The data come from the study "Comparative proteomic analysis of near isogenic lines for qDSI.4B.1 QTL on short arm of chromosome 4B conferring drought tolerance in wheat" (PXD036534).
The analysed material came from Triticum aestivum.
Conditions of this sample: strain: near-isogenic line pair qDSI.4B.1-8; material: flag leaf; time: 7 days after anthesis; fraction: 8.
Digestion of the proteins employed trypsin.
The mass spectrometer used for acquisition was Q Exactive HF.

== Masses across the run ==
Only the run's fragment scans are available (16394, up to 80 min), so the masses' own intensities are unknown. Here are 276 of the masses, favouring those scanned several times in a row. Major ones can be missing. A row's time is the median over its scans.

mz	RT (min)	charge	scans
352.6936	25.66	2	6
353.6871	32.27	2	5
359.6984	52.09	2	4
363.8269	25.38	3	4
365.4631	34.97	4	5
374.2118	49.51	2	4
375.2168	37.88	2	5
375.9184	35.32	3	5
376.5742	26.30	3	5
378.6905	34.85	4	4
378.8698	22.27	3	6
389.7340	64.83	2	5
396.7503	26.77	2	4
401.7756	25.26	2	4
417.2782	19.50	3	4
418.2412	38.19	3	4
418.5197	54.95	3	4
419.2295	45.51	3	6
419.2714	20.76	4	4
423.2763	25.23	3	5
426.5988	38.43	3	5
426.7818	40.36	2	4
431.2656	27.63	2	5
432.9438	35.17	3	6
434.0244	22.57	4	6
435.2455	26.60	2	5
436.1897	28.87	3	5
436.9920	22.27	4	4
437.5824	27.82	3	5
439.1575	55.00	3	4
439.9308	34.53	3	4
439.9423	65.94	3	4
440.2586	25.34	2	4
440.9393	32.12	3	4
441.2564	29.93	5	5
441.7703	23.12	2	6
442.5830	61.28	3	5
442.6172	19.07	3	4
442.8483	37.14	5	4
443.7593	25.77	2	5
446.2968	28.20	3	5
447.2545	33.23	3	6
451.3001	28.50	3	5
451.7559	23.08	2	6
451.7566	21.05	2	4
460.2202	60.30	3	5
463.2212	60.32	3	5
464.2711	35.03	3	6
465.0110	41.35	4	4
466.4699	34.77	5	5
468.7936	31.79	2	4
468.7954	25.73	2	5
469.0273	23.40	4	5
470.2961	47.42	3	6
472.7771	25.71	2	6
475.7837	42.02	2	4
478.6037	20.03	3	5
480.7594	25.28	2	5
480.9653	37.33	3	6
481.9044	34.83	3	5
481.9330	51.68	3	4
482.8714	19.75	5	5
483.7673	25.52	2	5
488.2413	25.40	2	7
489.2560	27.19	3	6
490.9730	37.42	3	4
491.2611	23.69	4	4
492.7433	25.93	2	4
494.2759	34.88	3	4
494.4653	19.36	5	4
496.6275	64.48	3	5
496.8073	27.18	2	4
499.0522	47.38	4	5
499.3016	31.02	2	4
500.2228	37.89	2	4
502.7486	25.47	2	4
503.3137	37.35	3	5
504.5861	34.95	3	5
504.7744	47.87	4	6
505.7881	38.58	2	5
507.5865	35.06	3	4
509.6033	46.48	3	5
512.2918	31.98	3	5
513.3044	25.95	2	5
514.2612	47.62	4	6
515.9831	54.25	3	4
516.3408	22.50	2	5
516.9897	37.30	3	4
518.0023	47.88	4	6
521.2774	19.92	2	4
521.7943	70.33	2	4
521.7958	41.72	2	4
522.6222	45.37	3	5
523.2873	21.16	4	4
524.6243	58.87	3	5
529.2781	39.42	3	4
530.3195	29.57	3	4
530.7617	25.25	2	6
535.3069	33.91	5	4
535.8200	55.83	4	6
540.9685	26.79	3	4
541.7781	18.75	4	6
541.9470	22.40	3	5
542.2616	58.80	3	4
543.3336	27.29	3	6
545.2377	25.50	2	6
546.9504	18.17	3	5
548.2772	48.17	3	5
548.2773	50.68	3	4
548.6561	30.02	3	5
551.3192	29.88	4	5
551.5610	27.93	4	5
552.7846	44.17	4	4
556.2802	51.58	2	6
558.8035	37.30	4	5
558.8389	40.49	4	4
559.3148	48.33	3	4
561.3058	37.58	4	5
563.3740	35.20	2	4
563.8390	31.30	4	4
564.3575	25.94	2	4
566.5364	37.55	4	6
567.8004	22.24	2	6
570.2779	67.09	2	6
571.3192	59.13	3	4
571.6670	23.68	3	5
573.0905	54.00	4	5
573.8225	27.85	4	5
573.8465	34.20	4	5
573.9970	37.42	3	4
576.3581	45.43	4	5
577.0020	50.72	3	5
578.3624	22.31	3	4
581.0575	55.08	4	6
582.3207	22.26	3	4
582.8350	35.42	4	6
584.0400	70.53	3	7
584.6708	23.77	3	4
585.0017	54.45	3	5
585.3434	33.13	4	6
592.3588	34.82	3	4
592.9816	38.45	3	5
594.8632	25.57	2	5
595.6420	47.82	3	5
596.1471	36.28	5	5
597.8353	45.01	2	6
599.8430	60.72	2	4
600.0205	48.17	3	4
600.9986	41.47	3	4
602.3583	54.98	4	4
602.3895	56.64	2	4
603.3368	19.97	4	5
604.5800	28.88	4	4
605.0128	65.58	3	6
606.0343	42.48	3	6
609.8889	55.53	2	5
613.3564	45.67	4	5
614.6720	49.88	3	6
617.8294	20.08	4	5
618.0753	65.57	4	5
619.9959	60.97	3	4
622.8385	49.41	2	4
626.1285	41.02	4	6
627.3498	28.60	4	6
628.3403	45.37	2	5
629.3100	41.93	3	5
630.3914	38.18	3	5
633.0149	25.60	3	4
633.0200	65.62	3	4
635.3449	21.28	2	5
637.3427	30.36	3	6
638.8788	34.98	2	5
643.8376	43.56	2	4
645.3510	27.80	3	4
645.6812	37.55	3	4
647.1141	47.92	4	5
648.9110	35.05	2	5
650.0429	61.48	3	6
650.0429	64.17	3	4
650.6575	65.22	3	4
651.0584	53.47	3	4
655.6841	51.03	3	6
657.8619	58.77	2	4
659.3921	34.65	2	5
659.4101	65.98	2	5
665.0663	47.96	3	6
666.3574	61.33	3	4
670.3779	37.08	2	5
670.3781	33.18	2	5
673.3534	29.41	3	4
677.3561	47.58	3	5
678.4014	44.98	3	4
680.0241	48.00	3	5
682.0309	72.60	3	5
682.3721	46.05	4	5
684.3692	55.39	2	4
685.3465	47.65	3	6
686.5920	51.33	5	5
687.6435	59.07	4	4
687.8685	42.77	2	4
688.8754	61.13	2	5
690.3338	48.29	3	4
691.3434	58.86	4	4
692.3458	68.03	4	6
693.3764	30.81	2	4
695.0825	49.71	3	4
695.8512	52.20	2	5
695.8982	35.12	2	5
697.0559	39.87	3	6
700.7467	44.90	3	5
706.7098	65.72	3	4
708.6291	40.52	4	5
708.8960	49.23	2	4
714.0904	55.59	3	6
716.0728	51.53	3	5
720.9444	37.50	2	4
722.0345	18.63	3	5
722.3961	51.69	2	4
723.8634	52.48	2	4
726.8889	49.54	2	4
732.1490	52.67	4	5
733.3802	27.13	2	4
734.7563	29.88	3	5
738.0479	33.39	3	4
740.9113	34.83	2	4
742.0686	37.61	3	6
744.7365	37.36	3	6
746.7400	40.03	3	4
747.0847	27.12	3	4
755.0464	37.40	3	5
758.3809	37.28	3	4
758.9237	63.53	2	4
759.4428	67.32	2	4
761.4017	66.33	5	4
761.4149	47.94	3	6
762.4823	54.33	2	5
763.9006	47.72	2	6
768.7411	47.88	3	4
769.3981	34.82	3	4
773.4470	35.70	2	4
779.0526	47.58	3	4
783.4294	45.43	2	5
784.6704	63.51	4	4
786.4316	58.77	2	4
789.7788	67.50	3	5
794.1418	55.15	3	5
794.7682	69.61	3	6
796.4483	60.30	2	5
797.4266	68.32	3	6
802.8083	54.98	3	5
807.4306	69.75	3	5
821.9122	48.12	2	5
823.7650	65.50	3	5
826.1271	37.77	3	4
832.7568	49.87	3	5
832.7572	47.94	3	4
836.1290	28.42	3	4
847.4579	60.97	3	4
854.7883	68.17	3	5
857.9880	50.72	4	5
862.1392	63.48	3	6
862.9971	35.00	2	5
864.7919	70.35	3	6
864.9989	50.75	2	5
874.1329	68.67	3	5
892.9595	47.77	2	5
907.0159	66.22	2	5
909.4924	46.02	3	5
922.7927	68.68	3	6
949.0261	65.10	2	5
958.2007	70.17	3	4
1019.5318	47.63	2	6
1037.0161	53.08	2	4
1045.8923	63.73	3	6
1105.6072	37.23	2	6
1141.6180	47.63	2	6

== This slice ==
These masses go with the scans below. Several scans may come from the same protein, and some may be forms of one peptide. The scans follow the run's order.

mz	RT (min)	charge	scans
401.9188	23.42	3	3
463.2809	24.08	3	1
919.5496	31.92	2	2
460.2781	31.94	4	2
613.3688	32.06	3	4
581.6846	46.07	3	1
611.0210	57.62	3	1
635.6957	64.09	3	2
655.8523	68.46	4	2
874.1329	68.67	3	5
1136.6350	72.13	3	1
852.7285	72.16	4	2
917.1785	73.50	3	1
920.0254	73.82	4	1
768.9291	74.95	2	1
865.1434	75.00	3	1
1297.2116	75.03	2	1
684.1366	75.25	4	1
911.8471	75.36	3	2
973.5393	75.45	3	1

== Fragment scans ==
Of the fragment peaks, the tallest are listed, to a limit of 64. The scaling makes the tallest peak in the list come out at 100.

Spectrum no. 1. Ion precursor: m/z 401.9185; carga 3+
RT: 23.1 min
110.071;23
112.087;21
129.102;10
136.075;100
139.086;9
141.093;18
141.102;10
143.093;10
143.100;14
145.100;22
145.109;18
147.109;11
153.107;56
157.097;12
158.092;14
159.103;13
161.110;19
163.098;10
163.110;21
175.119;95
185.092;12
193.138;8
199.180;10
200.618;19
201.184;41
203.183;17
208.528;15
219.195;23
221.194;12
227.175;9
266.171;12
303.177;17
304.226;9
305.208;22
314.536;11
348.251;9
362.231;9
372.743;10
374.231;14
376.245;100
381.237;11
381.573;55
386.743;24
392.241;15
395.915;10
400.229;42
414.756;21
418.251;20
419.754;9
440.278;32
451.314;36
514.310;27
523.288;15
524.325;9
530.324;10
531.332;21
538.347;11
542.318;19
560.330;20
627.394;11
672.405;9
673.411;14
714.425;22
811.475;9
Best candidate: [iTRAQ8plex]-APSIISRR (very strong, 98%)
From: ATP synthase subunit alpha, chloroplastic (atpA, P12112)
Peak labels:
  175.119 y1+
  418.251 y3+
  531.332 y4+
  266.171 y4++
  414.756 y7++
  376.245 b1+
  560.330 b3+
  673.411 b4+
  158.092 y1-NH3+
  514.310 y4-NH3+
  627.394 y5-NH3+
  714.425 y6-NH3+
  811.475 y7-NH3+
  542.318 b3-H2O+
  348.251 a1+
  395.915 parent-H2O+++
  112.087 imm R-NH3

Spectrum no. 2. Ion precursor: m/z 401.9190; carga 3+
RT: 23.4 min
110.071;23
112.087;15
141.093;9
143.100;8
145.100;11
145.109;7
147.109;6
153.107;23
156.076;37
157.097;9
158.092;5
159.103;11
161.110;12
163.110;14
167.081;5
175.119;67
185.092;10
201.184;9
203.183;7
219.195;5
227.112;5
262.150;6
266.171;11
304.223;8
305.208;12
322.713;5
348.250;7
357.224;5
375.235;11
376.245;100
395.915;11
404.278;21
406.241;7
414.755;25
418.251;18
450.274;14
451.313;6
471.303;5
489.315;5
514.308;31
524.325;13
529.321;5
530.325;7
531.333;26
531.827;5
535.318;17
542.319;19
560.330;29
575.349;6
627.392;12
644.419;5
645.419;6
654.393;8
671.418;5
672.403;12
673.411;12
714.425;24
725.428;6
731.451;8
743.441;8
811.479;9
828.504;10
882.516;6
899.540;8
Same precursor as scan 1 and at about the same time. Recurring here: that scan's b1+, b3+, b4+, y1+, y3+, y4+, y4++ and y7++.
Best candidate: [iTRAQ8plex]-APSIISRR (very strong, 99%)
From: ATP synthase subunit alpha, chloroplastic (atpA, P12112)
Peak labels:
  175.119 y1+
  418.251 y3+
  531.333 y4+
  266.171 y4++
  644.419 y5+
  322.713 y5++
  731.451 y6+
  828.504 y7+
  414.755 y7++
  376.245 b1+
  560.330 b3+
  673.411 b4+
  158.092 y1-NH3+
  514.308 y4-NH3+
  627.392 y5-NH3+
  714.425 y6-NH3+
  357.224 y6-H2O++
  811.479 y7-NH3+
  406.241 y7-NH3++
  542.319 b3-H2O+
  645.419 a4+
  395.915 parent-H2O+++
  157.097 int PS-CO
  167.081 int PS-H2O
  185.092 int PS
  654.393 int PSIISR
  112.087 imm R-NH3

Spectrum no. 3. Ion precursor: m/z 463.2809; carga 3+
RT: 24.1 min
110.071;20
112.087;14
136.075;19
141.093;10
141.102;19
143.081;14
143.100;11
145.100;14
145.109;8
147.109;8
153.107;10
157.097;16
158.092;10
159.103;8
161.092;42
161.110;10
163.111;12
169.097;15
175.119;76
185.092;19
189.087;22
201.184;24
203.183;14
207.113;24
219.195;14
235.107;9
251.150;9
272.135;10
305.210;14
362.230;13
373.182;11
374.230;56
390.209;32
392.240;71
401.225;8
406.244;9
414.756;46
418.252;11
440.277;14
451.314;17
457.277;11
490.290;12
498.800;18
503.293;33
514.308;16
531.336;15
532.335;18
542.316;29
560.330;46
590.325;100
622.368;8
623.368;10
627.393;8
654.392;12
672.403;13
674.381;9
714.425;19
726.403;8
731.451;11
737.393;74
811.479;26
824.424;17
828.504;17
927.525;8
Compared with scan 2, the neutral mass is about 184.09 Da heavier. Recurring here: that scan's y1+, y3+, y4+, y6+, y7+ and y7++. Moved by the same mass: that scan's b1+ to 560.330 (b3+ here).
Best candidate: [iTRAQ8plex]-SPAPSIISRR (very strong, 99%)
From: ATP synthase subunit alpha, chloroplastic (atpA, P12112)
Peak labels:
  175.119 y1+
  418.252 y3+
  531.336 y4+
  731.451 y6+
  828.504 y7+
  414.756 y7++
  498.800 y9++
  392.240 b1+
  560.330 b3+
  158.092 y1-NH3+
  401.225 y3-NH3+
  514.308 y4-NH3+
  627.393 y5-NH3+
  714.425 y6-NH3+
  811.479 y7-NH3+
  406.244 y7-NH3++
  490.290 y9-NH3++
  726.403 b5-H2O+
  532.335 a3+
  457.277 parent-H2O+++
  654.392 int PSIISR
  112.087 imm R-NH3
  305.210 cleaved tag

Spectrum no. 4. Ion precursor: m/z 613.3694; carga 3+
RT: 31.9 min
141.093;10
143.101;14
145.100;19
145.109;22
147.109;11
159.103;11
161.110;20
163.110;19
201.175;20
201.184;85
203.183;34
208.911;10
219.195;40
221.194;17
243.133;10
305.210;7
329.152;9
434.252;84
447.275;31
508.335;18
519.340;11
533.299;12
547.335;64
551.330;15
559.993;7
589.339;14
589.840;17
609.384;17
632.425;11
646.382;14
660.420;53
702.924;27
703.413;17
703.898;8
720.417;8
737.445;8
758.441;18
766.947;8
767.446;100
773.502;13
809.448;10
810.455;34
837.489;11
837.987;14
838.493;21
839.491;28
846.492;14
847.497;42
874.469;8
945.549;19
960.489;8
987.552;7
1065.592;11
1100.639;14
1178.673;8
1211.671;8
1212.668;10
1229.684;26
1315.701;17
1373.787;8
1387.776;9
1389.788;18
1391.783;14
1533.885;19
Best candidate: [iTRAQ8plex]-ELIIGDRQTGK[iTRAQ8plex] (very strong, 99%)
From: ATP synthase subunit alpha, chloroplastic (atpA, P12112)
Peak labels:
  508.335 y2+
  609.384 y3+
  737.445 y4+
  447.275 y5++
  1065.592 y7+
  533.299 y7++
  1178.673 y8+
  589.840 y8++
  646.382 y9++
  702.924 y10++
  434.252 b1+
  547.335 b2+
  660.420 b3+
  773.502 b4+
  945.549 b6+
  551.330 b7++
  1387.776 b10+
  720.417 y4-NH3+
  519.340 a2+
  632.425 a3+
  329.152 int GDR
  305.210 cleaved tag

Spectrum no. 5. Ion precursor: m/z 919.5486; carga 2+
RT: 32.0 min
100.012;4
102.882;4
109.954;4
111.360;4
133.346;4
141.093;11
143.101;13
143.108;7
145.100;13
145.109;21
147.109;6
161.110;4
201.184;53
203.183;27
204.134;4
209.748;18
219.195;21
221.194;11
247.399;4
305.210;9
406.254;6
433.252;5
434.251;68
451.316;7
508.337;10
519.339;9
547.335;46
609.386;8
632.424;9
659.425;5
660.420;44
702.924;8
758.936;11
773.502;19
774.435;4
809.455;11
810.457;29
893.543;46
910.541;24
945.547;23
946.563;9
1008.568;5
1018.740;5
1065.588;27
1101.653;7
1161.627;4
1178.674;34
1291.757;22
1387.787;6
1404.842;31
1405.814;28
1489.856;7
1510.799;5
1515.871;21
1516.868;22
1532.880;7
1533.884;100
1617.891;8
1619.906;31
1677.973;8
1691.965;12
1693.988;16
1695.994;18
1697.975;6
Same neutral mass as scan 4, in a different charge state and at about the same time. Shared peaks include that scan's b4+, b6+, b10+, y2+, y3+, y7+, y8+ and y10++.
Best candidate: [iTRAQ8plex]-ELIIGDRQTGK[iTRAQ8plex] (very strong, 99%)
From: ATP synthase subunit alpha, chloroplastic (atpA, P12112)
Peak labels:
  451.316 y1+
  508.337 y2+
  609.386 y3+
  893.543 y5+
  1008.568 y6+
  1065.588 y7+
  1178.674 y8+
  1291.757 y9+
  1404.842 y10+
  702.924 y10++
  434.251 b1+
  547.335 b2+
  660.420 b3+
  773.502 b4+
  945.547 b6+
  1101.653 b7+
  1387.787 b10+
  406.254 a1+
  519.339 a2+
  632.424 a3+
  910.541 parent-H2O++
  305.210 cleaved tag

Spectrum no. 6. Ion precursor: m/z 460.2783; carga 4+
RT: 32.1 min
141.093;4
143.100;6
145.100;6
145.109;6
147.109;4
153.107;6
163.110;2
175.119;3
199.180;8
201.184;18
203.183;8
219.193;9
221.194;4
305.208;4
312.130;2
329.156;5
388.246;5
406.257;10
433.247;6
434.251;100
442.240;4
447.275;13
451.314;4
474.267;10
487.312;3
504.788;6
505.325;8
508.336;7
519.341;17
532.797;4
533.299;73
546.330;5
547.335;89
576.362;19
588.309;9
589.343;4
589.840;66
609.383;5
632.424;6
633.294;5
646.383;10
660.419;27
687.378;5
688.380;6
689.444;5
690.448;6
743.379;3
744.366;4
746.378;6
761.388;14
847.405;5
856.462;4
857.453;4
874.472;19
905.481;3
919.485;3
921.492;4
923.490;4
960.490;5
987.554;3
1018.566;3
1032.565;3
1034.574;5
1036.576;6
Same neutral mass as scan 5, at another charge and at about the same time. The peaks in common include that scan's b1+, b2+, b3+, y1+, y2+ and y3+.
Best candidate: [iTRAQ8plex]-ELIIGDRQTGK[iTRAQ8plex] (very strong, 99%)
From: ATP synthase subunit alpha, chloroplastic (atpA, P12112)
Peak labels:
  451.314 y1+
  508.336 y2+
  609.383 y3+
  447.275 y5++
  504.788 y6++
  533.299 y7++
  589.840 y8++
  646.383 y9++
  434.251 b1+
  547.335 b2+
  660.419 b3+
  406.257 a1+
  519.341 a2+
  632.424 a3+
  329.156 int GDR
  442.240 int IGDR
  305.208 cleaved tag

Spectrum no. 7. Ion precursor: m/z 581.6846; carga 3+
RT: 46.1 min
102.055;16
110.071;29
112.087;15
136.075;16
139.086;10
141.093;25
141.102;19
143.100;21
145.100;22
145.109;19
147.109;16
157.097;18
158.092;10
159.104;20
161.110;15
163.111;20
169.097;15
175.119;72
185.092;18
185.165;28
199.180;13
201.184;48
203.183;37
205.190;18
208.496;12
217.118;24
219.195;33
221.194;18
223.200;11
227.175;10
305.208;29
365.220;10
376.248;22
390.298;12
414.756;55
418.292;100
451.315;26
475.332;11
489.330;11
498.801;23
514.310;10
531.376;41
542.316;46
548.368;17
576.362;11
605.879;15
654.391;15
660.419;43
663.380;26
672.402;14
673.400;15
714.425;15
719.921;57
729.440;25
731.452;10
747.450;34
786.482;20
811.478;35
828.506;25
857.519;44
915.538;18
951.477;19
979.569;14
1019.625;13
Against scan 3, this peptide measures about 355.21 Da heavier. The peaks in common include scan 3's y1+, y6+, y7+, y7++ and y9++. Shifted by that mass: that scan's b1+ to 747.450 (b4+ here), b3+ to 915.538 (b6+ here).
Best candidate: [iTRAQ8plex]-LIESPAPSIISRR (very strong, 99%)
From: ATP synthase subunit alpha, chloroplastic (atpA, P12112)
Peak labels:
  175.119 y1+
  731.452 y6+
  828.506 y7+
  414.756 y7++
  498.801 y9++
  542.316 y10++
  663.380 y12++
  418.292 b1+
  531.376 b2+
  660.419 b3+
  747.450 b4+
  915.538 b6+
  158.092 y1-NH3+
  514.310 y4-NH3+
  714.425 y6-NH3+
  811.478 y7-NH3+
  979.569 y9-NH3+
  729.440 b4-H2O+
  390.298 a1+
  141.102 int PA-CO
  157.097 int SP-CO
  169.097 int PA
  185.092 int SP
  199.180 int II-CO
  227.175 int II
  654.391 int PSIISR
  102.055 imm E
  112.087 imm R-NH3

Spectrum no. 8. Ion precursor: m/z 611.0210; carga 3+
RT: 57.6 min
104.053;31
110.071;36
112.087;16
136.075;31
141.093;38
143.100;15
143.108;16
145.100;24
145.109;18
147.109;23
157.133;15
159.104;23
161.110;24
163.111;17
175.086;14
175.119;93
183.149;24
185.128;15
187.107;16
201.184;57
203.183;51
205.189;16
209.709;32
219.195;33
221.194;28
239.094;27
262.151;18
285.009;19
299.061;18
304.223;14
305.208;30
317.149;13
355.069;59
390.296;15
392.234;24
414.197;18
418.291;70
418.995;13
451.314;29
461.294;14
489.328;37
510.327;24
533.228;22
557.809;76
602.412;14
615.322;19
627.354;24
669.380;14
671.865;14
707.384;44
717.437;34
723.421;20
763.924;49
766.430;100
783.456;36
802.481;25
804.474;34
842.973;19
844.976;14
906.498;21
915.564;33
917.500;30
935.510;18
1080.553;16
Best candidate: [iTRAQ8plex]-IAIDSMIPIGRGQR (very strong, 99%)
From: ATP synthase subunit alpha, chloroplastic (atpA, P12112)
Peak labels:
  175.119 y1+
  783.456 y7+
  392.234 y7++
  557.809 y10++
  615.322 y11++
  671.865 y12++
  707.384 y13++
  418.291 b1+
  489.328 b2+
  602.412 b3+
  717.437 b4+
  804.474 b5+
  935.510 b6+
  669.380 y6-NH3+
  766.430 y7-NH3+
  917.500 b6-H2O+
  390.296 a1+
  104.053 imm M
  112.087 imm R-NH3

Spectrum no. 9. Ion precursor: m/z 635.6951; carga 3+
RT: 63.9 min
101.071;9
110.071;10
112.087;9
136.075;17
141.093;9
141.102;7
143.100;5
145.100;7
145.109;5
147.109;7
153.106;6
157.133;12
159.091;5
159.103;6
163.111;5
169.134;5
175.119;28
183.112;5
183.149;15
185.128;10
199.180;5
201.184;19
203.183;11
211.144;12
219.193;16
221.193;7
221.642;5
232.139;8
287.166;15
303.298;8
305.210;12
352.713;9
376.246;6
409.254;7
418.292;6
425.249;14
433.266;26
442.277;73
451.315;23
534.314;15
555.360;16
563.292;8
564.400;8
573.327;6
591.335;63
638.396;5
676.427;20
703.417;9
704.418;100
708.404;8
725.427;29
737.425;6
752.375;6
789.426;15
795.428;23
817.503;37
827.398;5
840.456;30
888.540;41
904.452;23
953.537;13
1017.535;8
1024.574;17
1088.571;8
Best candidate: [iTRAQ8plex]-QTGLIAIDSM[Oxidation]IPIGR (very strong, 99%)
From: ATP synthase subunit alpha, chloroplastic (atpA, P12112)
Peak labels:
  175.119 y1+
  232.139 y2+
  442.277 y4+
  221.642 y4++
  555.360 y5+
  789.426 y7+
  904.452 y8+
  1017.535 y9+
  1088.571 y10+
  433.266 b1+
  534.314 b2+
  591.335 b3+
  704.418 b4+
  817.503 b5+
  888.540 b6+
  425.249 y4-NH3+
  638.396 y6-CH4SO+
  725.427 y7-CH4SO+
  840.456 y8-CH4SO+
  953.537 y9-CH4SO+
  1024.574 y10-CH4SO+
  573.327 b3-H2O+
  676.427 a4+
  157.133 int IA-CO
  183.149 int IP-CO
  185.128 int IA
  211.144 int IP
  101.071 imm Q
  112.087 imm R-NH3
  305.210 cleaved tag

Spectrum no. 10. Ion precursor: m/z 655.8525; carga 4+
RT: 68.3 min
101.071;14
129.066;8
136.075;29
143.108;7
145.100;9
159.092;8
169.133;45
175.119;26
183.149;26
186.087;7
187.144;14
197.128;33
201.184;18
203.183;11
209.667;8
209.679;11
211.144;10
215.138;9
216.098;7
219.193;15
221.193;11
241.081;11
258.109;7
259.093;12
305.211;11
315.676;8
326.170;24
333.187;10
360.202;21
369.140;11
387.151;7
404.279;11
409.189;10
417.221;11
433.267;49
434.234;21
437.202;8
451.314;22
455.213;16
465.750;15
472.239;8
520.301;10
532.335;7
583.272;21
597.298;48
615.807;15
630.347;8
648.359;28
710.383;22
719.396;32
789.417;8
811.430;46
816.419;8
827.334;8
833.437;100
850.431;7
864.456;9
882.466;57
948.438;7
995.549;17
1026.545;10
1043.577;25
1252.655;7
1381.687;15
Best candidate: [iTRAQ8plex]-QSQANPLPVEEQIATIYTGTR (very strong, 99%)
From: ATP synthase subunit alpha, chloroplastic (atpA, P12112)
Peak labels:
  175.119 y1+
  333.187 y3+
  434.234 y4+
  597.298 y5+
  710.383 y6+
  811.430 y7+
  882.466 y8+
  995.549 y9+
  1252.655 y11+
  1381.687 y12+
  789.417 y14++
  433.267 b1+
  520.301 b2+
  648.359 b3+
  719.396 b4+
  833.437 b5+
  1043.577 b7+
  864.456 y8-H2O+
  630.347 b3-H2O+
  816.419 b5-NH3+
  1026.545 b7-NH3+
  169.133 int PV-CO
  183.149 int PL-CO
  186.087 int AN
  187.144 int TI-CO
  197.128 int PV
  211.144 int PL
  215.138 int TI
  216.098 int SQ
  241.081 int EE-H2O
  258.109 int EQ
  259.093 int EE
  326.170 int PVE
  369.140 int EEQ-H2O
  387.151 int EEQ
  455.213 int PVEE
  583.272 int PVEEQ
  101.071 imm Q
  136.075 imm Y
  305.211 cleaved tag

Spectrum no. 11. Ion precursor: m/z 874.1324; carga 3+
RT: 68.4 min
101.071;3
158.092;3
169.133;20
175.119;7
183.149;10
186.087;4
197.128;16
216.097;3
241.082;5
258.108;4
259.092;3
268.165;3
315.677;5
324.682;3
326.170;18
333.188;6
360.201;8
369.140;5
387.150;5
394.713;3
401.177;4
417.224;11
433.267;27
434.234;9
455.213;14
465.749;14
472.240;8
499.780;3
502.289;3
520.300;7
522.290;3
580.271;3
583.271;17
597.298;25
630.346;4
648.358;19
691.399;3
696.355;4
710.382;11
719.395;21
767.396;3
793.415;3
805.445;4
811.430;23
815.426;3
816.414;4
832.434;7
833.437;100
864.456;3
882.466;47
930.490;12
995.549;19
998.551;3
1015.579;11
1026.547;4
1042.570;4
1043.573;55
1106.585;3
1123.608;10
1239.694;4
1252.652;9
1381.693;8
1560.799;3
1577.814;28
Same neutral mass as scan 10, in a different charge state and at about the same time. Recurring here: scan 10's y4+, y5+, y6+, y7+, y8+, y9+, y11+ and y12+.
Best candidate: [iTRAQ8plex]-QSQANPLPVEEQIATIYTGTR (very strong, 99%)
From: ATP synthase subunit alpha, chloroplastic (atpA, P12112)
Peak labels:
  175.119 y1+
  333.188 y3+
  434.234 y4+
  597.298 y5+
  710.382 y6+
  811.430 y7+
  882.466 y8+
  995.549 y9+
  1123.608 y10+
  1252.652 y11+
  1381.693 y12+
  1577.814 y14+
  433.267 b1+
  520.300 b2+
  648.358 b3+
  719.395 b4+
  833.437 b5+
  930.490 b6+
  1043.573 b7+
  1239.694 b9+
  158.092 y1-NH3+
  580.271 y5-NH3+
  793.415 y7-H2O+
  864.456 y8-H2O+
  1106.585 y10-NH3+
  1560.799 y14-NH3+
  502.289 b2-H2O+
  630.346 b3-H2O+
  815.426 b5-H2O+
  816.414 b5-NH3+
  1026.547 b7-NH3+
  691.399 a4+
  805.445 a5+
  1015.579 a7+
  169.133 int PV-CO
  186.087 int AN
  197.128 int PV
  216.097 int SQ
  241.082 int EE-H2O
  258.108 int EQ
  259.092 int EE
  326.170 int PVE
  369.140 int EEQ-H2O
  387.150 int EEQ
  401.177 int SQAN
  455.213 int PVEE
  583.271 int PVEEQ
  696.355 int PVEEQI
  101.071 imm Q

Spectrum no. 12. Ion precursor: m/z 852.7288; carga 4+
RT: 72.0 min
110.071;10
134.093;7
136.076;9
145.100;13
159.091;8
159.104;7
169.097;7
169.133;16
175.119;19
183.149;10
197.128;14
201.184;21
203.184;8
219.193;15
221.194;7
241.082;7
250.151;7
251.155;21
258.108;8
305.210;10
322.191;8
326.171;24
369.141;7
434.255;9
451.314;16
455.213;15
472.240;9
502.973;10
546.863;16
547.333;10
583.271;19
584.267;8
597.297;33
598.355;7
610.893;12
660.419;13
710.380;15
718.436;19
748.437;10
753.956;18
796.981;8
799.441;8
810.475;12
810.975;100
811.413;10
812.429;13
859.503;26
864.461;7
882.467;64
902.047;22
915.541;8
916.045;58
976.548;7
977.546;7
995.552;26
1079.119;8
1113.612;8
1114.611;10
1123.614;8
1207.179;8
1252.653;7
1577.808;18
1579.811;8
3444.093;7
Compared with scan 10, this peptide measures about 787.51 Da heavier. Recurring here: that scan's y1+, y5+, y6+, y8+, y9+ and y11+.
Best candidate: [iTRAQ8plex]-ELLK[iTRAQ8plex]QSQANPLPVEEQIATIYTGTR (very strong, 99%)
From: ATP synthase subunit alpha, chloroplastic (atpA, P12112)
Peak labels:
  175.119 y1+
  597.297 y5+
  710.380 y6+
  882.467 y8+
  995.552 y9+
  1123.614 y10+
  1252.653 y11+
  1577.808 y14+
  434.255 b1+
  547.333 b2+
  660.419 b3+
  546.863 b4++
  610.893 b5++
  718.436 b7++
  753.956 b8++
  810.975 b9++
  859.503 b10++
  916.045 b11++
  1207.179 b16++
  864.461 y8-H2O+
  977.546 y9-H2O+
  169.133 int PV-CO
  197.128 int PV
  258.108 int EQ
  326.171 int PVE
  455.213 int PVEE
  583.271 int PVEEQ
  136.076 imm Y
  305.210 cleaved tag

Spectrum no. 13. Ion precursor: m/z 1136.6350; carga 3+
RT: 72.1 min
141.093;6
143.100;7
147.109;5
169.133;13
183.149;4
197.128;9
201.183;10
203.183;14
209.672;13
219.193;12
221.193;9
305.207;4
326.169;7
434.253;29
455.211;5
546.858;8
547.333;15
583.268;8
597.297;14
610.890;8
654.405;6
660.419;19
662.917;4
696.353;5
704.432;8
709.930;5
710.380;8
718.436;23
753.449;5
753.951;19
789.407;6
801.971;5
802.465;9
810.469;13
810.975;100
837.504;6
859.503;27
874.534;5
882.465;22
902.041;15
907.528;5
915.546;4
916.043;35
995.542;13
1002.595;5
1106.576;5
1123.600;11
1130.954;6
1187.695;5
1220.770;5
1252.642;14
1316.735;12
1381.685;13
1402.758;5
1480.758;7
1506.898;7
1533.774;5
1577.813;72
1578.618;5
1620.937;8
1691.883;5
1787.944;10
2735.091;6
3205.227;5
The same neutral mass as scan 12, at another charge and at about the same time. The peaks in common include scan 12's b11++, y5+, y6+, y8+, y9+, y10+, y11+ and y14+.
Best candidate: [iTRAQ8plex]-ELLK[iTRAQ8plex]QSQANPLPVEEQIATIYTGTR (very strong, 99%)
From: ATP synthase subunit alpha, chloroplastic (atpA, P12112)
Peak labels:
  597.297 y5+
  710.380 y6+
  882.465 y8+
  995.542 y9+
  1123.600 y10+
  1252.642 y11+
  1381.685 y12+
  1480.758 y13+
  1577.813 y14+
  789.407 y14++
  1787.944 y16+
  434.253 b1+
  547.333 b2+
  660.419 b3+
  546.858 b4++
  1220.770 b5+
  610.890 b5++
  654.405 b6++
  718.436 b7++
  1506.898 b8+
  753.951 b8++
  1620.937 b9+
  810.975 b9++
  859.503 b10++
  916.043 b11++
  1106.576 y10-NH3+
  709.930 b7-NH3++
  801.971 b9-H2O++
  802.465 b9-NH3++
  907.528 b11-NH3++
  1130.954 parent-NH3+++
  169.133 int PV-CO
  197.128 int PV
  326.169 int PVE
  455.211 int PVEE
  583.268 int PVEEQ
  696.353 int PVEEQI

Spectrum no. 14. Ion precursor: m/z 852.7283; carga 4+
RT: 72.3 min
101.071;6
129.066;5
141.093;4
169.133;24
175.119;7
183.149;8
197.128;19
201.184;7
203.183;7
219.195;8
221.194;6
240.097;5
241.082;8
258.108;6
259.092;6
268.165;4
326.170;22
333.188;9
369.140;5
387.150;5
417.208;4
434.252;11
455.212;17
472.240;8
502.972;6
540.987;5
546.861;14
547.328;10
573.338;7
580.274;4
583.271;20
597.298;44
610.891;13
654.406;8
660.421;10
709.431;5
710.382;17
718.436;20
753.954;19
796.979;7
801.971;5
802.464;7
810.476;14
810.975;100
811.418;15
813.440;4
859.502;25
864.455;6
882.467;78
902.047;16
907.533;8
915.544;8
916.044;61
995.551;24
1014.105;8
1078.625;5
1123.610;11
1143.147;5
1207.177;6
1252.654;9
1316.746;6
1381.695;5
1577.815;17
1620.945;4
The same neutral mass as scan 13, at another charge and at about the same time. Recurring here: that scan's y5+, y6+, y8+, y9+, y10+, y11+, y12+ and y14+.
Best candidate: [iTRAQ8plex]-ELLK[iTRAQ8plex]QSQANPLPVEEQIATIYTGTR (very strong, 99%)
From: ATP synthase subunit alpha, chloroplastic (atpA, P12112)
Peak labels:
  175.119 y1+
  333.188 y3+
  597.298 y5+
  710.382 y6+
  811.418 y7+
  882.467 y8+
  995.551 y9+
  1123.610 y10+
  1252.654 y11+
  1381.695 y12+
  1577.815 y14+
  434.252 b1+
  660.421 b3+
  546.861 b4++
  610.891 b5++
  654.406 b6++
  718.436 b7++
  753.954 b8++
  1620.945 b9+
  810.975 b9++
  859.502 b10++
  916.044 b11++
  1014.105 b13++
  1078.625 b14++
  1143.147 b15++
  1207.177 b16++
  417.208 y4-NH3+
  580.274 y5-NH3+
  864.455 y8-H2O+
  709.431 b7-H2O++
  801.971 b9-H2O++
  802.464 b9-NH3++
  907.533 b11-NH3++
  169.133 int PV-CO
  197.128 int PV
  240.097 int EQ-H2O
  241.082 int EE-H2O
  258.108 int EQ
  259.092 int EE
  326.170 int PVE
  369.140 int EEQ-H2O
  387.150 int EEQ
  455.212 int PVEE
  583.271 int PVEEQ
  101.071 imm Q

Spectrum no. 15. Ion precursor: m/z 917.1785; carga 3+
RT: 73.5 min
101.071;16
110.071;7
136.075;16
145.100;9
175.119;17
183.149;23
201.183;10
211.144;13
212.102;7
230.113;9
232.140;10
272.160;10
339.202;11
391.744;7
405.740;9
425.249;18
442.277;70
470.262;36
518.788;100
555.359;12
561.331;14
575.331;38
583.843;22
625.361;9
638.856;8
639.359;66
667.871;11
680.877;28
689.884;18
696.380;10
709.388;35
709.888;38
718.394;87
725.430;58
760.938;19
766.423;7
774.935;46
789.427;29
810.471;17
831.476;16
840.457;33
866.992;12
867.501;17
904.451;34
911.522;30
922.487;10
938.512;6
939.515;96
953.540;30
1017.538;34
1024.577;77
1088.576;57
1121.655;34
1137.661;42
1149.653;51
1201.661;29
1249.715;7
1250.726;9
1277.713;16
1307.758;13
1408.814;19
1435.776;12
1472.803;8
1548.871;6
Against scan 9, the neutral mass is about 844.45 Da heavier. The peaks in common include that scan's y1+, y2+, y4+, y5+, y7+, y8+, y9+ and y10+. Shifted by that mass: scan 9's b1+ to 1277.713 (b8+ here), b3+ to 1435.776 (b10+ here), b4+ to 1548.871 (b11+ here).
Best candidate: [iTRAQ8plex]-RSVYEPLQTGLIAIDSM[Oxidation]IPIGR (very strong, 99%)
From: ATP synthase subunit alpha, chloroplastic (atpA, P12112)
Peak labels:
  175.119 y1+
  232.140 y2+
  442.277 y4+
  555.359 y5+
  789.427 y7+
  904.451 y8+
  1017.538 y9+
  1088.576 y10+
  1201.661 y11+
  1472.803 y14+
  810.471 b4+
  405.740 b4++
  939.515 b5+
  470.262 b5++
  518.788 b6++
  1149.653 b7+
  575.331 b7++
  1277.713 b8+
  639.359 b8++
  689.884 b9++
  1435.776 b10+
  718.394 b10++
  1548.871 b11+
  774.935 b11++
  831.476 b12++
  866.992 b13++
  1024.577 b16++
  425.249 y4-NH3+
  725.430 y7-CH4SO+
  840.457 y8-CH4SO+
  953.540 y9-CH4SO+
  1137.661 y11-CH4SO+
  1307.758 y13-CH4SO+
  1408.814 y14-CH4SO+
  922.487 b5-NH3+
  680.877 b9-H2O++
  709.388 b10-H2O++
  766.423 b11-NH3++
  911.522 a5+
  1121.655 a7+
  1249.715 a8+
  183.149 int PL-CO
  211.144 int PL
  212.102 int QT-H2O
  230.113 int QT
  272.160 int TGL
  339.202 int PLQ
  101.071 imm Q
  136.075 imm Y
  709.888 b10-H2O++ 13C
  867.501 b13++ 13C
  1250.726 a8+ 13C

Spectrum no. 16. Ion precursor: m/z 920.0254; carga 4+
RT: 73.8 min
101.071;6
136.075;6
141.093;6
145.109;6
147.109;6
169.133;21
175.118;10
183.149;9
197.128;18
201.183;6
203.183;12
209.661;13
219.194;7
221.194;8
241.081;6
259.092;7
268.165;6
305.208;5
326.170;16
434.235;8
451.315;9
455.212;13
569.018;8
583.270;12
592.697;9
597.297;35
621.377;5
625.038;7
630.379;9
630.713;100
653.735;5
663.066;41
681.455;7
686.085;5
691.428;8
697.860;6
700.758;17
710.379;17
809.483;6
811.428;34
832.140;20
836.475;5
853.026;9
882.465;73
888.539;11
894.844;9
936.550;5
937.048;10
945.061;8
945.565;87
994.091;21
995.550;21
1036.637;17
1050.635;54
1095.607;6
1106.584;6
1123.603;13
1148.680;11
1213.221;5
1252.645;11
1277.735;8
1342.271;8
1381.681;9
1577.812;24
Relative to scan 12, the neutral mass is about 269.19 Da heavier. The peaks in common include scan 12's y1+, y5+, y6+, y8+, y9+, y10+, y11+ and y14+. Shifted by that mass, divided by the ion's charge: that scan's b4++ to 681.455 (b6++ here), b7++ to 853.026 (b9++ here), b8++ to 888.539 (b10++ here), b9++ to 945.565 (b11++ here), b10++ to 994.091 (b12++ here).
Best candidate: [iTRAQ8plex]-LRELLK[iTRAQ8plex]QSQANPLPVEEQIATIYTGTR (very strong, 99%)
From: ATP synthase subunit alpha, chloroplastic (atpA, P12112)
Peak labels:
  175.118 y1+
  434.235 y4+
  597.297 y5+
  710.379 y6+
  811.428 y7+
  882.465 y8+
  995.550 y9+
  1123.603 y10+
  1252.645 y11+
  1381.681 y12+
  1577.812 y14+
  681.455 b6++
  853.026 b9++
  569.018 b9+++
  888.539 b10++
  592.697 b10+++
  945.565 b11++
  630.713 b11+++
  994.091 b12++
  663.066 b12+++
  1050.635 b13++
  700.758 b13+++
  1148.680 b15++
  1213.221 b16++
  1277.735 b17++
  894.844 b18+++
  1106.584 y10-NH3+
  936.550 b11-H2O++
  937.048 b11-NH3++
  169.133 int PV-CO
  197.128 int PV
  241.081 int EE-H2O
  259.092 int EE
  326.170 int PVE
  455.212 int PVEE
  583.270 int PVEEQ
  101.071 imm Q
  136.075 imm Y
  305.208 cleaved tag

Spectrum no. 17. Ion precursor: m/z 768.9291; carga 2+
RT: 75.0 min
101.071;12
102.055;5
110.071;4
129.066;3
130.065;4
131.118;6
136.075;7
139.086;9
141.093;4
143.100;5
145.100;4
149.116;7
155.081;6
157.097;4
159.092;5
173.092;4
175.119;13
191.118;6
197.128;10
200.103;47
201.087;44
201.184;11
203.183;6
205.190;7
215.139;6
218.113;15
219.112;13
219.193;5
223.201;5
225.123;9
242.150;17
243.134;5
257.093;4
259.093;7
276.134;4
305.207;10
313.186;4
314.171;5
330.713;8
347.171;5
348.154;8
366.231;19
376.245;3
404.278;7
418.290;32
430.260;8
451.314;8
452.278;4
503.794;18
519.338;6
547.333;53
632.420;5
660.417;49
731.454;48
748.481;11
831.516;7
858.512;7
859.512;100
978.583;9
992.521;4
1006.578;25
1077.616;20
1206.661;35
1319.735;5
Best candidate: [iTRAQ8plex]-LELAQFAELQA (very strong, 99%)
From: ATP synthase subunit alpha, chloroplastic (atpA, P12112)
Peak labels:
  218.113 y2+
  418.290 b1+
  547.333 b2+
  660.417 b3+
  731.454 b4+
  859.512 b5+
  1006.578 b6+
  1077.616 b7+
  1206.661 b8+
  1319.735 b9+
  200.103 y2-H2O+
  201.087 y2-NH3+
  313.186 y3-H2O+
  314.171 y3-NH3+
  519.338 a2+
  632.420 a3+
  831.516 a5+
  978.583 a6+
  191.118 int FA-CO
  215.139 int EL-CO
  219.112 int FA
  225.123 int EL-H2O
  242.150 int LQ
  243.134 int EL
  276.134 int QF
  347.171 int AQF
  348.154 int FAE
  101.071 imm Q
  102.055 imm E
  305.207 cleaved tag

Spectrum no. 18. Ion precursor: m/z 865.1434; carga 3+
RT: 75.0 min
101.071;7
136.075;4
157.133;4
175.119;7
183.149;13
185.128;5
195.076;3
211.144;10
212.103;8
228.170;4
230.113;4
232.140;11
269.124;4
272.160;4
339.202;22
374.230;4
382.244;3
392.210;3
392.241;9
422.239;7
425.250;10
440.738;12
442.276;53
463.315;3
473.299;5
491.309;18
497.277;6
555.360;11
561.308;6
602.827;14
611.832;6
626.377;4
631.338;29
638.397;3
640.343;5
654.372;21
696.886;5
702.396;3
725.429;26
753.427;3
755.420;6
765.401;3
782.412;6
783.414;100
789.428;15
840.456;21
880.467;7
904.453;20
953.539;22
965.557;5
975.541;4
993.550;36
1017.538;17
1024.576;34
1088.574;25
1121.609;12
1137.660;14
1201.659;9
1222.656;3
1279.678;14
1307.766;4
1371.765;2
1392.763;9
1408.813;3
Relative to scan 15, this peptide measures about 156.11 Da lighter. Shared peaks include scan 15's y2+, y4+, y5+, y7+, y8+, y9+, y10+ and y11+. Moved by the same mass: scan 15's b4+ to 654.372 (b3+ here), b5+ to 783.414 (b4+ here), b7+ to 993.550 (b6+ here), b8+ to 1121.609 (b7+ here), b10+ to 1279.678 (b9+ here).
Best candidate: [iTRAQ8plex]-SVYEPLQTGLIAIDSM[Oxidation]IPIGR (very strong, 99%)
From: ATP synthase subunit alpha, chloroplastic (atpA, P12112)
Peak labels:
  175.119 y1+
  232.140 y2+
  442.276 y4+
  555.360 y5+
  702.396 y6+
  789.428 y7+
  904.453 y8+
  1017.538 y9+
  1088.574 y10+
  1201.659 y11+
  1371.765 y13+
  392.241 b1+
  491.309 b2+
  654.372 b3+
  783.414 b4+
  880.467 b5+
  993.550 b6+
  1121.609 b7+
  1222.656 b8+
  1279.678 b9+
  1392.763 b10+
  425.250 y4-NH3+
  638.397 y6-CH4SO+
  725.429 y7-CH4SO+
  840.456 y8-CH4SO+
  953.539 y9-CH4SO+
  1024.576 y10-CH4SO+
  1137.660 y11-CH4SO+
  1307.766 y13-CH4SO+
  1408.813 y14-CH4SO+
  473.299 b2-H2O+
  765.401 b4-H2O+
  975.541 b6-H2O+
  463.315 a2+
  626.377 a3+
  755.420 a4+
  965.557 a6+
  157.133 int IA-CO
  183.149 int PL-CO
  185.128 int IA
  211.144 int PL
  212.103 int QT-H2O
  230.113 int QT
  272.160 int TGL
  339.202 int PLQ
  101.071 imm Q
  136.075 imm Y

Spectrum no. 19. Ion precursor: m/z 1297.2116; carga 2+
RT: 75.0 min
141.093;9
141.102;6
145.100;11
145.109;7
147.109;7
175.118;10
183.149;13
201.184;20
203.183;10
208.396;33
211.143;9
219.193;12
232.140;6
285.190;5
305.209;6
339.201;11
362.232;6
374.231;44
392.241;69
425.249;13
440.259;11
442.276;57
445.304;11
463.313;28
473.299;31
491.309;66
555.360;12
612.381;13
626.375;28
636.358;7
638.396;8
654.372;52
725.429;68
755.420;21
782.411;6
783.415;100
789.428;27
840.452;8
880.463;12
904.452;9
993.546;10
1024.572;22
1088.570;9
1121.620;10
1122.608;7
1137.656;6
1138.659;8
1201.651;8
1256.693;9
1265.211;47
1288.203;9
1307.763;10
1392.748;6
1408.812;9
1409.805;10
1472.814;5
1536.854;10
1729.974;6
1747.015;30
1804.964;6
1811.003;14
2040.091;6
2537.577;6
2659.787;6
The same neutral mass as scan 18, at another charge and at about the same time. Recurring here: scan 18's y1+, y2+, y4+, y5+, y7+, y8+, y10+ and y11+.
Best candidate: [iTRAQ8plex]-SVYEPLQTGLIAIDSM[Oxidation]IPIGR (very strong, 99%)
From: ATP synthase subunit alpha, chloroplastic (atpA, P12112)
Peak labels:
  175.118 y1+
  232.140 y2+
  442.276 y4+
  555.360 y5+
  789.428 y7+
  904.452 y8+
  1088.570 y10+
  1201.651 y11+
  1472.814 y14+
  1811.003 y17+
  392.241 b1+
  491.309 b2+
  654.372 b3+
  783.415 b4+
  880.463 b5+
  993.546 b6+
  1121.620 b7+
  1392.748 b10+
  425.249 y4-NH3+
  638.396 y6-CH4SO+
  725.429 y7-CH4SO+
  840.452 y8-CH4SO+
  1024.572 y10-CH4SO+
  1137.656 y11-CH4SO+
  1307.763 y13-CH4SO+
  1408.812 y14-CH4SO+
  473.299 b2-H2O+
  636.358 b3-H2O+
  463.313 a2+
  626.375 a3+
  755.420 a4+
  1265.211 parent-CH4SO++
  1288.203 parent-H2O++
  183.149 int PL-CO
  211.143 int PL
  339.201 int PLQ
  305.209 cleaved tag
  1138.659 y11-CH4SO+ 13C
  1409.805 y14-CH4SO+ 13C

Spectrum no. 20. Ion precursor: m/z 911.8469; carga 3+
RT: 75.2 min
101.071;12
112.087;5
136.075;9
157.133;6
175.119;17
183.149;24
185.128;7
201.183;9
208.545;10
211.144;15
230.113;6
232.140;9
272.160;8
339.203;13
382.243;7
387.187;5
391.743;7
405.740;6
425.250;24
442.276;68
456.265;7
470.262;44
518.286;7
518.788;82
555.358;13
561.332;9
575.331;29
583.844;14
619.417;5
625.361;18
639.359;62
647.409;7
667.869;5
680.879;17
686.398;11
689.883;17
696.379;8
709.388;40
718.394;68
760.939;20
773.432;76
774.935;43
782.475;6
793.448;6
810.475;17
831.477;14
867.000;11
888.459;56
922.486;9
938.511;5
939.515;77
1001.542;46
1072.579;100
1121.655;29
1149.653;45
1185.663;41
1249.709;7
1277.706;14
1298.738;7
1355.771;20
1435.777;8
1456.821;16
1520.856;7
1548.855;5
Against scan 15, this peptide measures about 15.99 Da lighter. Recurring here: that scan's b11+, b11++, b12++, b13++, y1+, y2+, y4+ and y5+. Shifted by that mass: that scan's y7+ to 773.432, y8+ to 888.459, y9+ to 1001.542, y10+ to 1072.579, y11+ to 1185.663.
Best candidate: [iTRAQ8plex]-RSVYEPLQTGLIAIDSMIPIGR (very strong, 99%)
From: ATP synthase subunit alpha, chloroplastic (atpA, P12112)
Peak labels:
  175.119 y1+
  232.140 y2+
  442.276 y4+
  555.358 y5+
  686.398 y6+
  773.432 y7+
  888.459 y8+
  1001.542 y9+
  1072.579 y10+
  1185.663 y11+
  1298.738 y12+
  1355.771 y13+
  1456.821 y14+
  696.379 y19+++
  647.409 b3+
  810.475 b4+
  405.740 b4++
  939.515 b5+
  470.262 b5++
  518.788 b6++
  1149.653 b7+
  575.331 b7++
  1277.706 b8+
  639.359 b8++
  689.883 b9++
  1435.777 b10+
  718.394 b10++
  1548.855 b11+
  774.935 b11++
  831.477 b12++
  867.000 b13++
  425.250 y4-NH3+
  793.448 b4-NH3+
  922.486 b5-NH3+
  680.879 b9-H2O++
  709.388 b10-H2O++
  619.417 a3+
  782.475 a4+
  1121.655 a7+
  1249.709 a8+
  157.133 int IA-CO
  183.149 int PL-CO
  185.128 int IA
  211.144 int PL
  230.113 int QT
  272.160 int TGL
  339.203 int PLQ
  387.187 int AIDS
  101.071 imm Q
  112.087 imm R-NH3
  136.075 imm Y

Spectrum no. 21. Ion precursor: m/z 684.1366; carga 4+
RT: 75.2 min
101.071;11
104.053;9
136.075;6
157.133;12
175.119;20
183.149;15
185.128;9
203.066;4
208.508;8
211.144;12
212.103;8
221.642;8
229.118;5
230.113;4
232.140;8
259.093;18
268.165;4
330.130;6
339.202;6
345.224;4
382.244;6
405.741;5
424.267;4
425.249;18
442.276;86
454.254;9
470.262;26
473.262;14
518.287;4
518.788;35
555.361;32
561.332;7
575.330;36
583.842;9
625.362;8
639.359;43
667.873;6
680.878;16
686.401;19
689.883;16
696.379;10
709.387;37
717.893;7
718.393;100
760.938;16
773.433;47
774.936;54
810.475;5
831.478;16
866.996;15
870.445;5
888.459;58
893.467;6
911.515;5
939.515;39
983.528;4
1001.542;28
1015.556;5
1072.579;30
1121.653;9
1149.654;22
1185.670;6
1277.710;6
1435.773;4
The same neutral mass as scan 20, at another charge and at about the same time. Shared peaks include scan 20's y4+, y5+, y6+, y7+, y8+, y9+, y10+ and y11+.
Best candidate: [iTRAQ8plex]-RSVYEPLQTGLIAIDSMIPIGR (very strong, 99%)
From: ATP synthase subunit alpha, chloroplastic (atpA, P12112)
Peak labels:
  175.119 y1+
  232.140 y2+
  345.224 y3+
  442.276 y4+
  221.642 y4++
  555.361 y5+
  686.401 y6+
  773.433 y7+
  888.459 y8+
  1001.542 y9+
  1072.579 y10+
  1185.670 y11+
  810.475 b4+
  405.741 b4++
  939.515 b5+
  470.262 b5++
  518.788 b6++
  1149.654 b7+
  575.330 b7++
  1277.710 b8+
  639.359 b8++
  689.883 b9++
  1435.773 b10+
  718.393 b10++
  774.936 b11++
  831.478 b12++
  866.996 b13++
  424.267 y4-H2O+
  425.249 y4-NH3+
  870.445 y8-H2O+
  983.528 y9-H2O+
  680.878 b9-H2O++
  709.387 b10-H2O++
  1015.556 b16-H2O++
  1121.653 a7+
  157.133 int IA-CO
  183.149 int PL-CO
  185.128 int IA
  203.066 int DS
  211.144 int PL
  212.103 int QT-H2O
  229.118 int ID
  230.113 int QT
  268.165 int PIG
  339.202 int PLQ
  101.071 imm Q
  104.053 imm M
  136.075 imm Y

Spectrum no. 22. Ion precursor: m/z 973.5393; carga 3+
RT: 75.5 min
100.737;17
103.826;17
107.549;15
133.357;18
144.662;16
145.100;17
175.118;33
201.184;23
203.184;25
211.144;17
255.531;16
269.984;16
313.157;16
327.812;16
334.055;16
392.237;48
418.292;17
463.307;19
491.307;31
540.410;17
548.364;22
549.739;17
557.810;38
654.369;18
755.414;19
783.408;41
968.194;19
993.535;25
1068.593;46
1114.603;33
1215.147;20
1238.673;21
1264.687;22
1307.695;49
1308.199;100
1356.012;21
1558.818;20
Compared with scan 8, the neutral mass is about 1087.55 Da heavier. Shared peaks include that scan's y1+, y7++ and y10++.
Best candidate: [iTRAQ8plex]-SVYEPLQTGLIAIDSMIPIGRGQR (strong, 90%)
From: ATP synthase subunit alpha, chloroplastic (atpA, P12112)
Peak labels:
  175.118 y1+
  392.237 y7++
  1114.603 y10+
  557.810 y10++
  1068.593 y20++
  491.307 b2+
  654.369 b3+
  783.408 b4+
  993.535 b6+
  755.414 y14-NH3++
  463.307 a2+

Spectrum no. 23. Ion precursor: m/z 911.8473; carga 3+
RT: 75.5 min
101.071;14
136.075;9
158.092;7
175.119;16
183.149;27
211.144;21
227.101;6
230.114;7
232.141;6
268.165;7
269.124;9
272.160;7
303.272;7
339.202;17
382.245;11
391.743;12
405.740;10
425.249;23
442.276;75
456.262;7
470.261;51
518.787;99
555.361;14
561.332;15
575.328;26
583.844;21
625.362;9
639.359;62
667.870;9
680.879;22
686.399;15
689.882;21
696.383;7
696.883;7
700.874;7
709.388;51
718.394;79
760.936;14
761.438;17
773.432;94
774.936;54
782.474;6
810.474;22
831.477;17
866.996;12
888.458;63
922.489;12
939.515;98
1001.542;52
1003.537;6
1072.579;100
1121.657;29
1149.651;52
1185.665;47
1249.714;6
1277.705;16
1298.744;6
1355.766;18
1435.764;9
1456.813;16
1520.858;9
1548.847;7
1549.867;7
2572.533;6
Same precursor as scan 20 and at about the same time. Shared peaks include that scan's y7+, y8+, y9+, y10+, y11+, y12+, y13+ and y14+.
Best candidate: [iTRAQ8plex]-RSVYEPLQTGLIAIDSMIPIGR (very strong, 99%)
From: ATP synthase subunit alpha, chloroplastic (atpA, P12112)
Peak labels:
  175.119 y1+
  232.141 y2+
  442.276 y4+
  555.361 y5+
  686.399 y6+
  773.432 y7+
  888.458 y8+
  1001.542 y9+
  1072.579 y10+
  1185.665 y11+
  1298.744 y12+
  1355.766 y13+
  1456.813 y14+
  810.474 b4+
  405.740 b4++
  939.515 b5+
  470.261 b5++
  518.787 b6++
  1149.651 b7+
  575.328 b7++
  1277.705 b8+
  639.359 b8++
  689.882 b9++
  718.394 b10++
  774.936 b11++
  831.477 b12++
  866.996 b13++
  158.092 y1-NH3+
  425.249 y4-NH3+
  922.489 b5-NH3+
  680.879 b9-H2O++
  709.388 b10-H2O++
  782.474 a4+
  1121.657 a7+
  1249.714 a8+
  183.149 int PL-CO
  211.144 int PL
  227.101 int EP
  230.114 int QT
  268.165 int PIG
  272.160 int TGL
  339.202 int PLQ
  101.071 imm Q
  136.075 imm Y

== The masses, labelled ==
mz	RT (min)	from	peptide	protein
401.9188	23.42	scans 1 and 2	[iTRAQ8plex]-APSIISRR	atpA
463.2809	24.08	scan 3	[iTRAQ8plex]-SPAPSIISRR	atpA
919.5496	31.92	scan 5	[iTRAQ8plex]-ELIIGDRQTGK[iTRAQ8plex]	atpA
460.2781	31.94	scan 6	[iTRAQ8plex]-ELIIGDRQTGK[iTRAQ8plex]	atpA
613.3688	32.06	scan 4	[iTRAQ8plex]-ELIIGDRQTGK[iTRAQ8plex]	atpA
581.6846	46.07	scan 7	[iTRAQ8plex]-LIESPAPSIISRR	atpA
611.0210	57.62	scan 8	[iTRAQ8plex]-IAIDSMIPIGRGQR	atpA
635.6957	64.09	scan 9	[iTRAQ8plex]-QTGLIAIDSM[Oxidation]IPIGR	atpA
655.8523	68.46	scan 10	[iTRAQ8plex]-QSQANPLPVEEQIATIYTGTR	atpA
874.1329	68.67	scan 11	[iTRAQ8plex]-QSQANPLPVEEQIATIYTGTR	atpA
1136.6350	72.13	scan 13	[iTRAQ8plex]-ELLK[iTRAQ8plex]QSQANPLPVEEQIATIYTGTR	atpA
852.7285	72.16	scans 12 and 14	[iTRAQ8plex]-ELLK[iTRAQ8plex]QSQANPLPVEEQIATIYTGTR	atpA
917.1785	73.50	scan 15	[iTRAQ8plex]-RSVYEPLQTGLIAIDSM[Oxidation]IPIGR	atpA
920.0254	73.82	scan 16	[iTRAQ8plex]-LRELLK[iTRAQ8plex]QSQANPLPVEEQIATIYTGTR	atpA
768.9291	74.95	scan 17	[iTRAQ8plex]-LELAQFAELQA	atpA
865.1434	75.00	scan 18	[iTRAQ8plex]-SVYEPLQTGLIAIDSM[Oxidation]IPIGR	atpA
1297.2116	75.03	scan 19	[iTRAQ8plex]-SVYEPLQTGLIAIDSM[Oxidation]IPIGR	atpA
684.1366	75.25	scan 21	[iTRAQ8plex]-RSVYEPLQTGLIAIDSMIPIGR	atpA
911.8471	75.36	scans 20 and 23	[iTRAQ8plex]-RSVYEPLQTGLIAIDSMIPIGR	atpA
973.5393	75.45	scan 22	[iTRAQ8plex]-SVYEPLQTGLIAIDSMIPIGRGQR	atpA

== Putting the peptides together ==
- Scans 1, 2, 3, 4, 5, 6, 7, 8, 9, 10, 11, 12, 13, 14, 15, 16, 17, 18, 19, 20, 21, 22 and 23: 13 peptides of ATP synthase subunit alpha, chloroplastic (atpA, P12112). These scans cover residues 129-176, 385-395 and 417-443 of its 504 residues.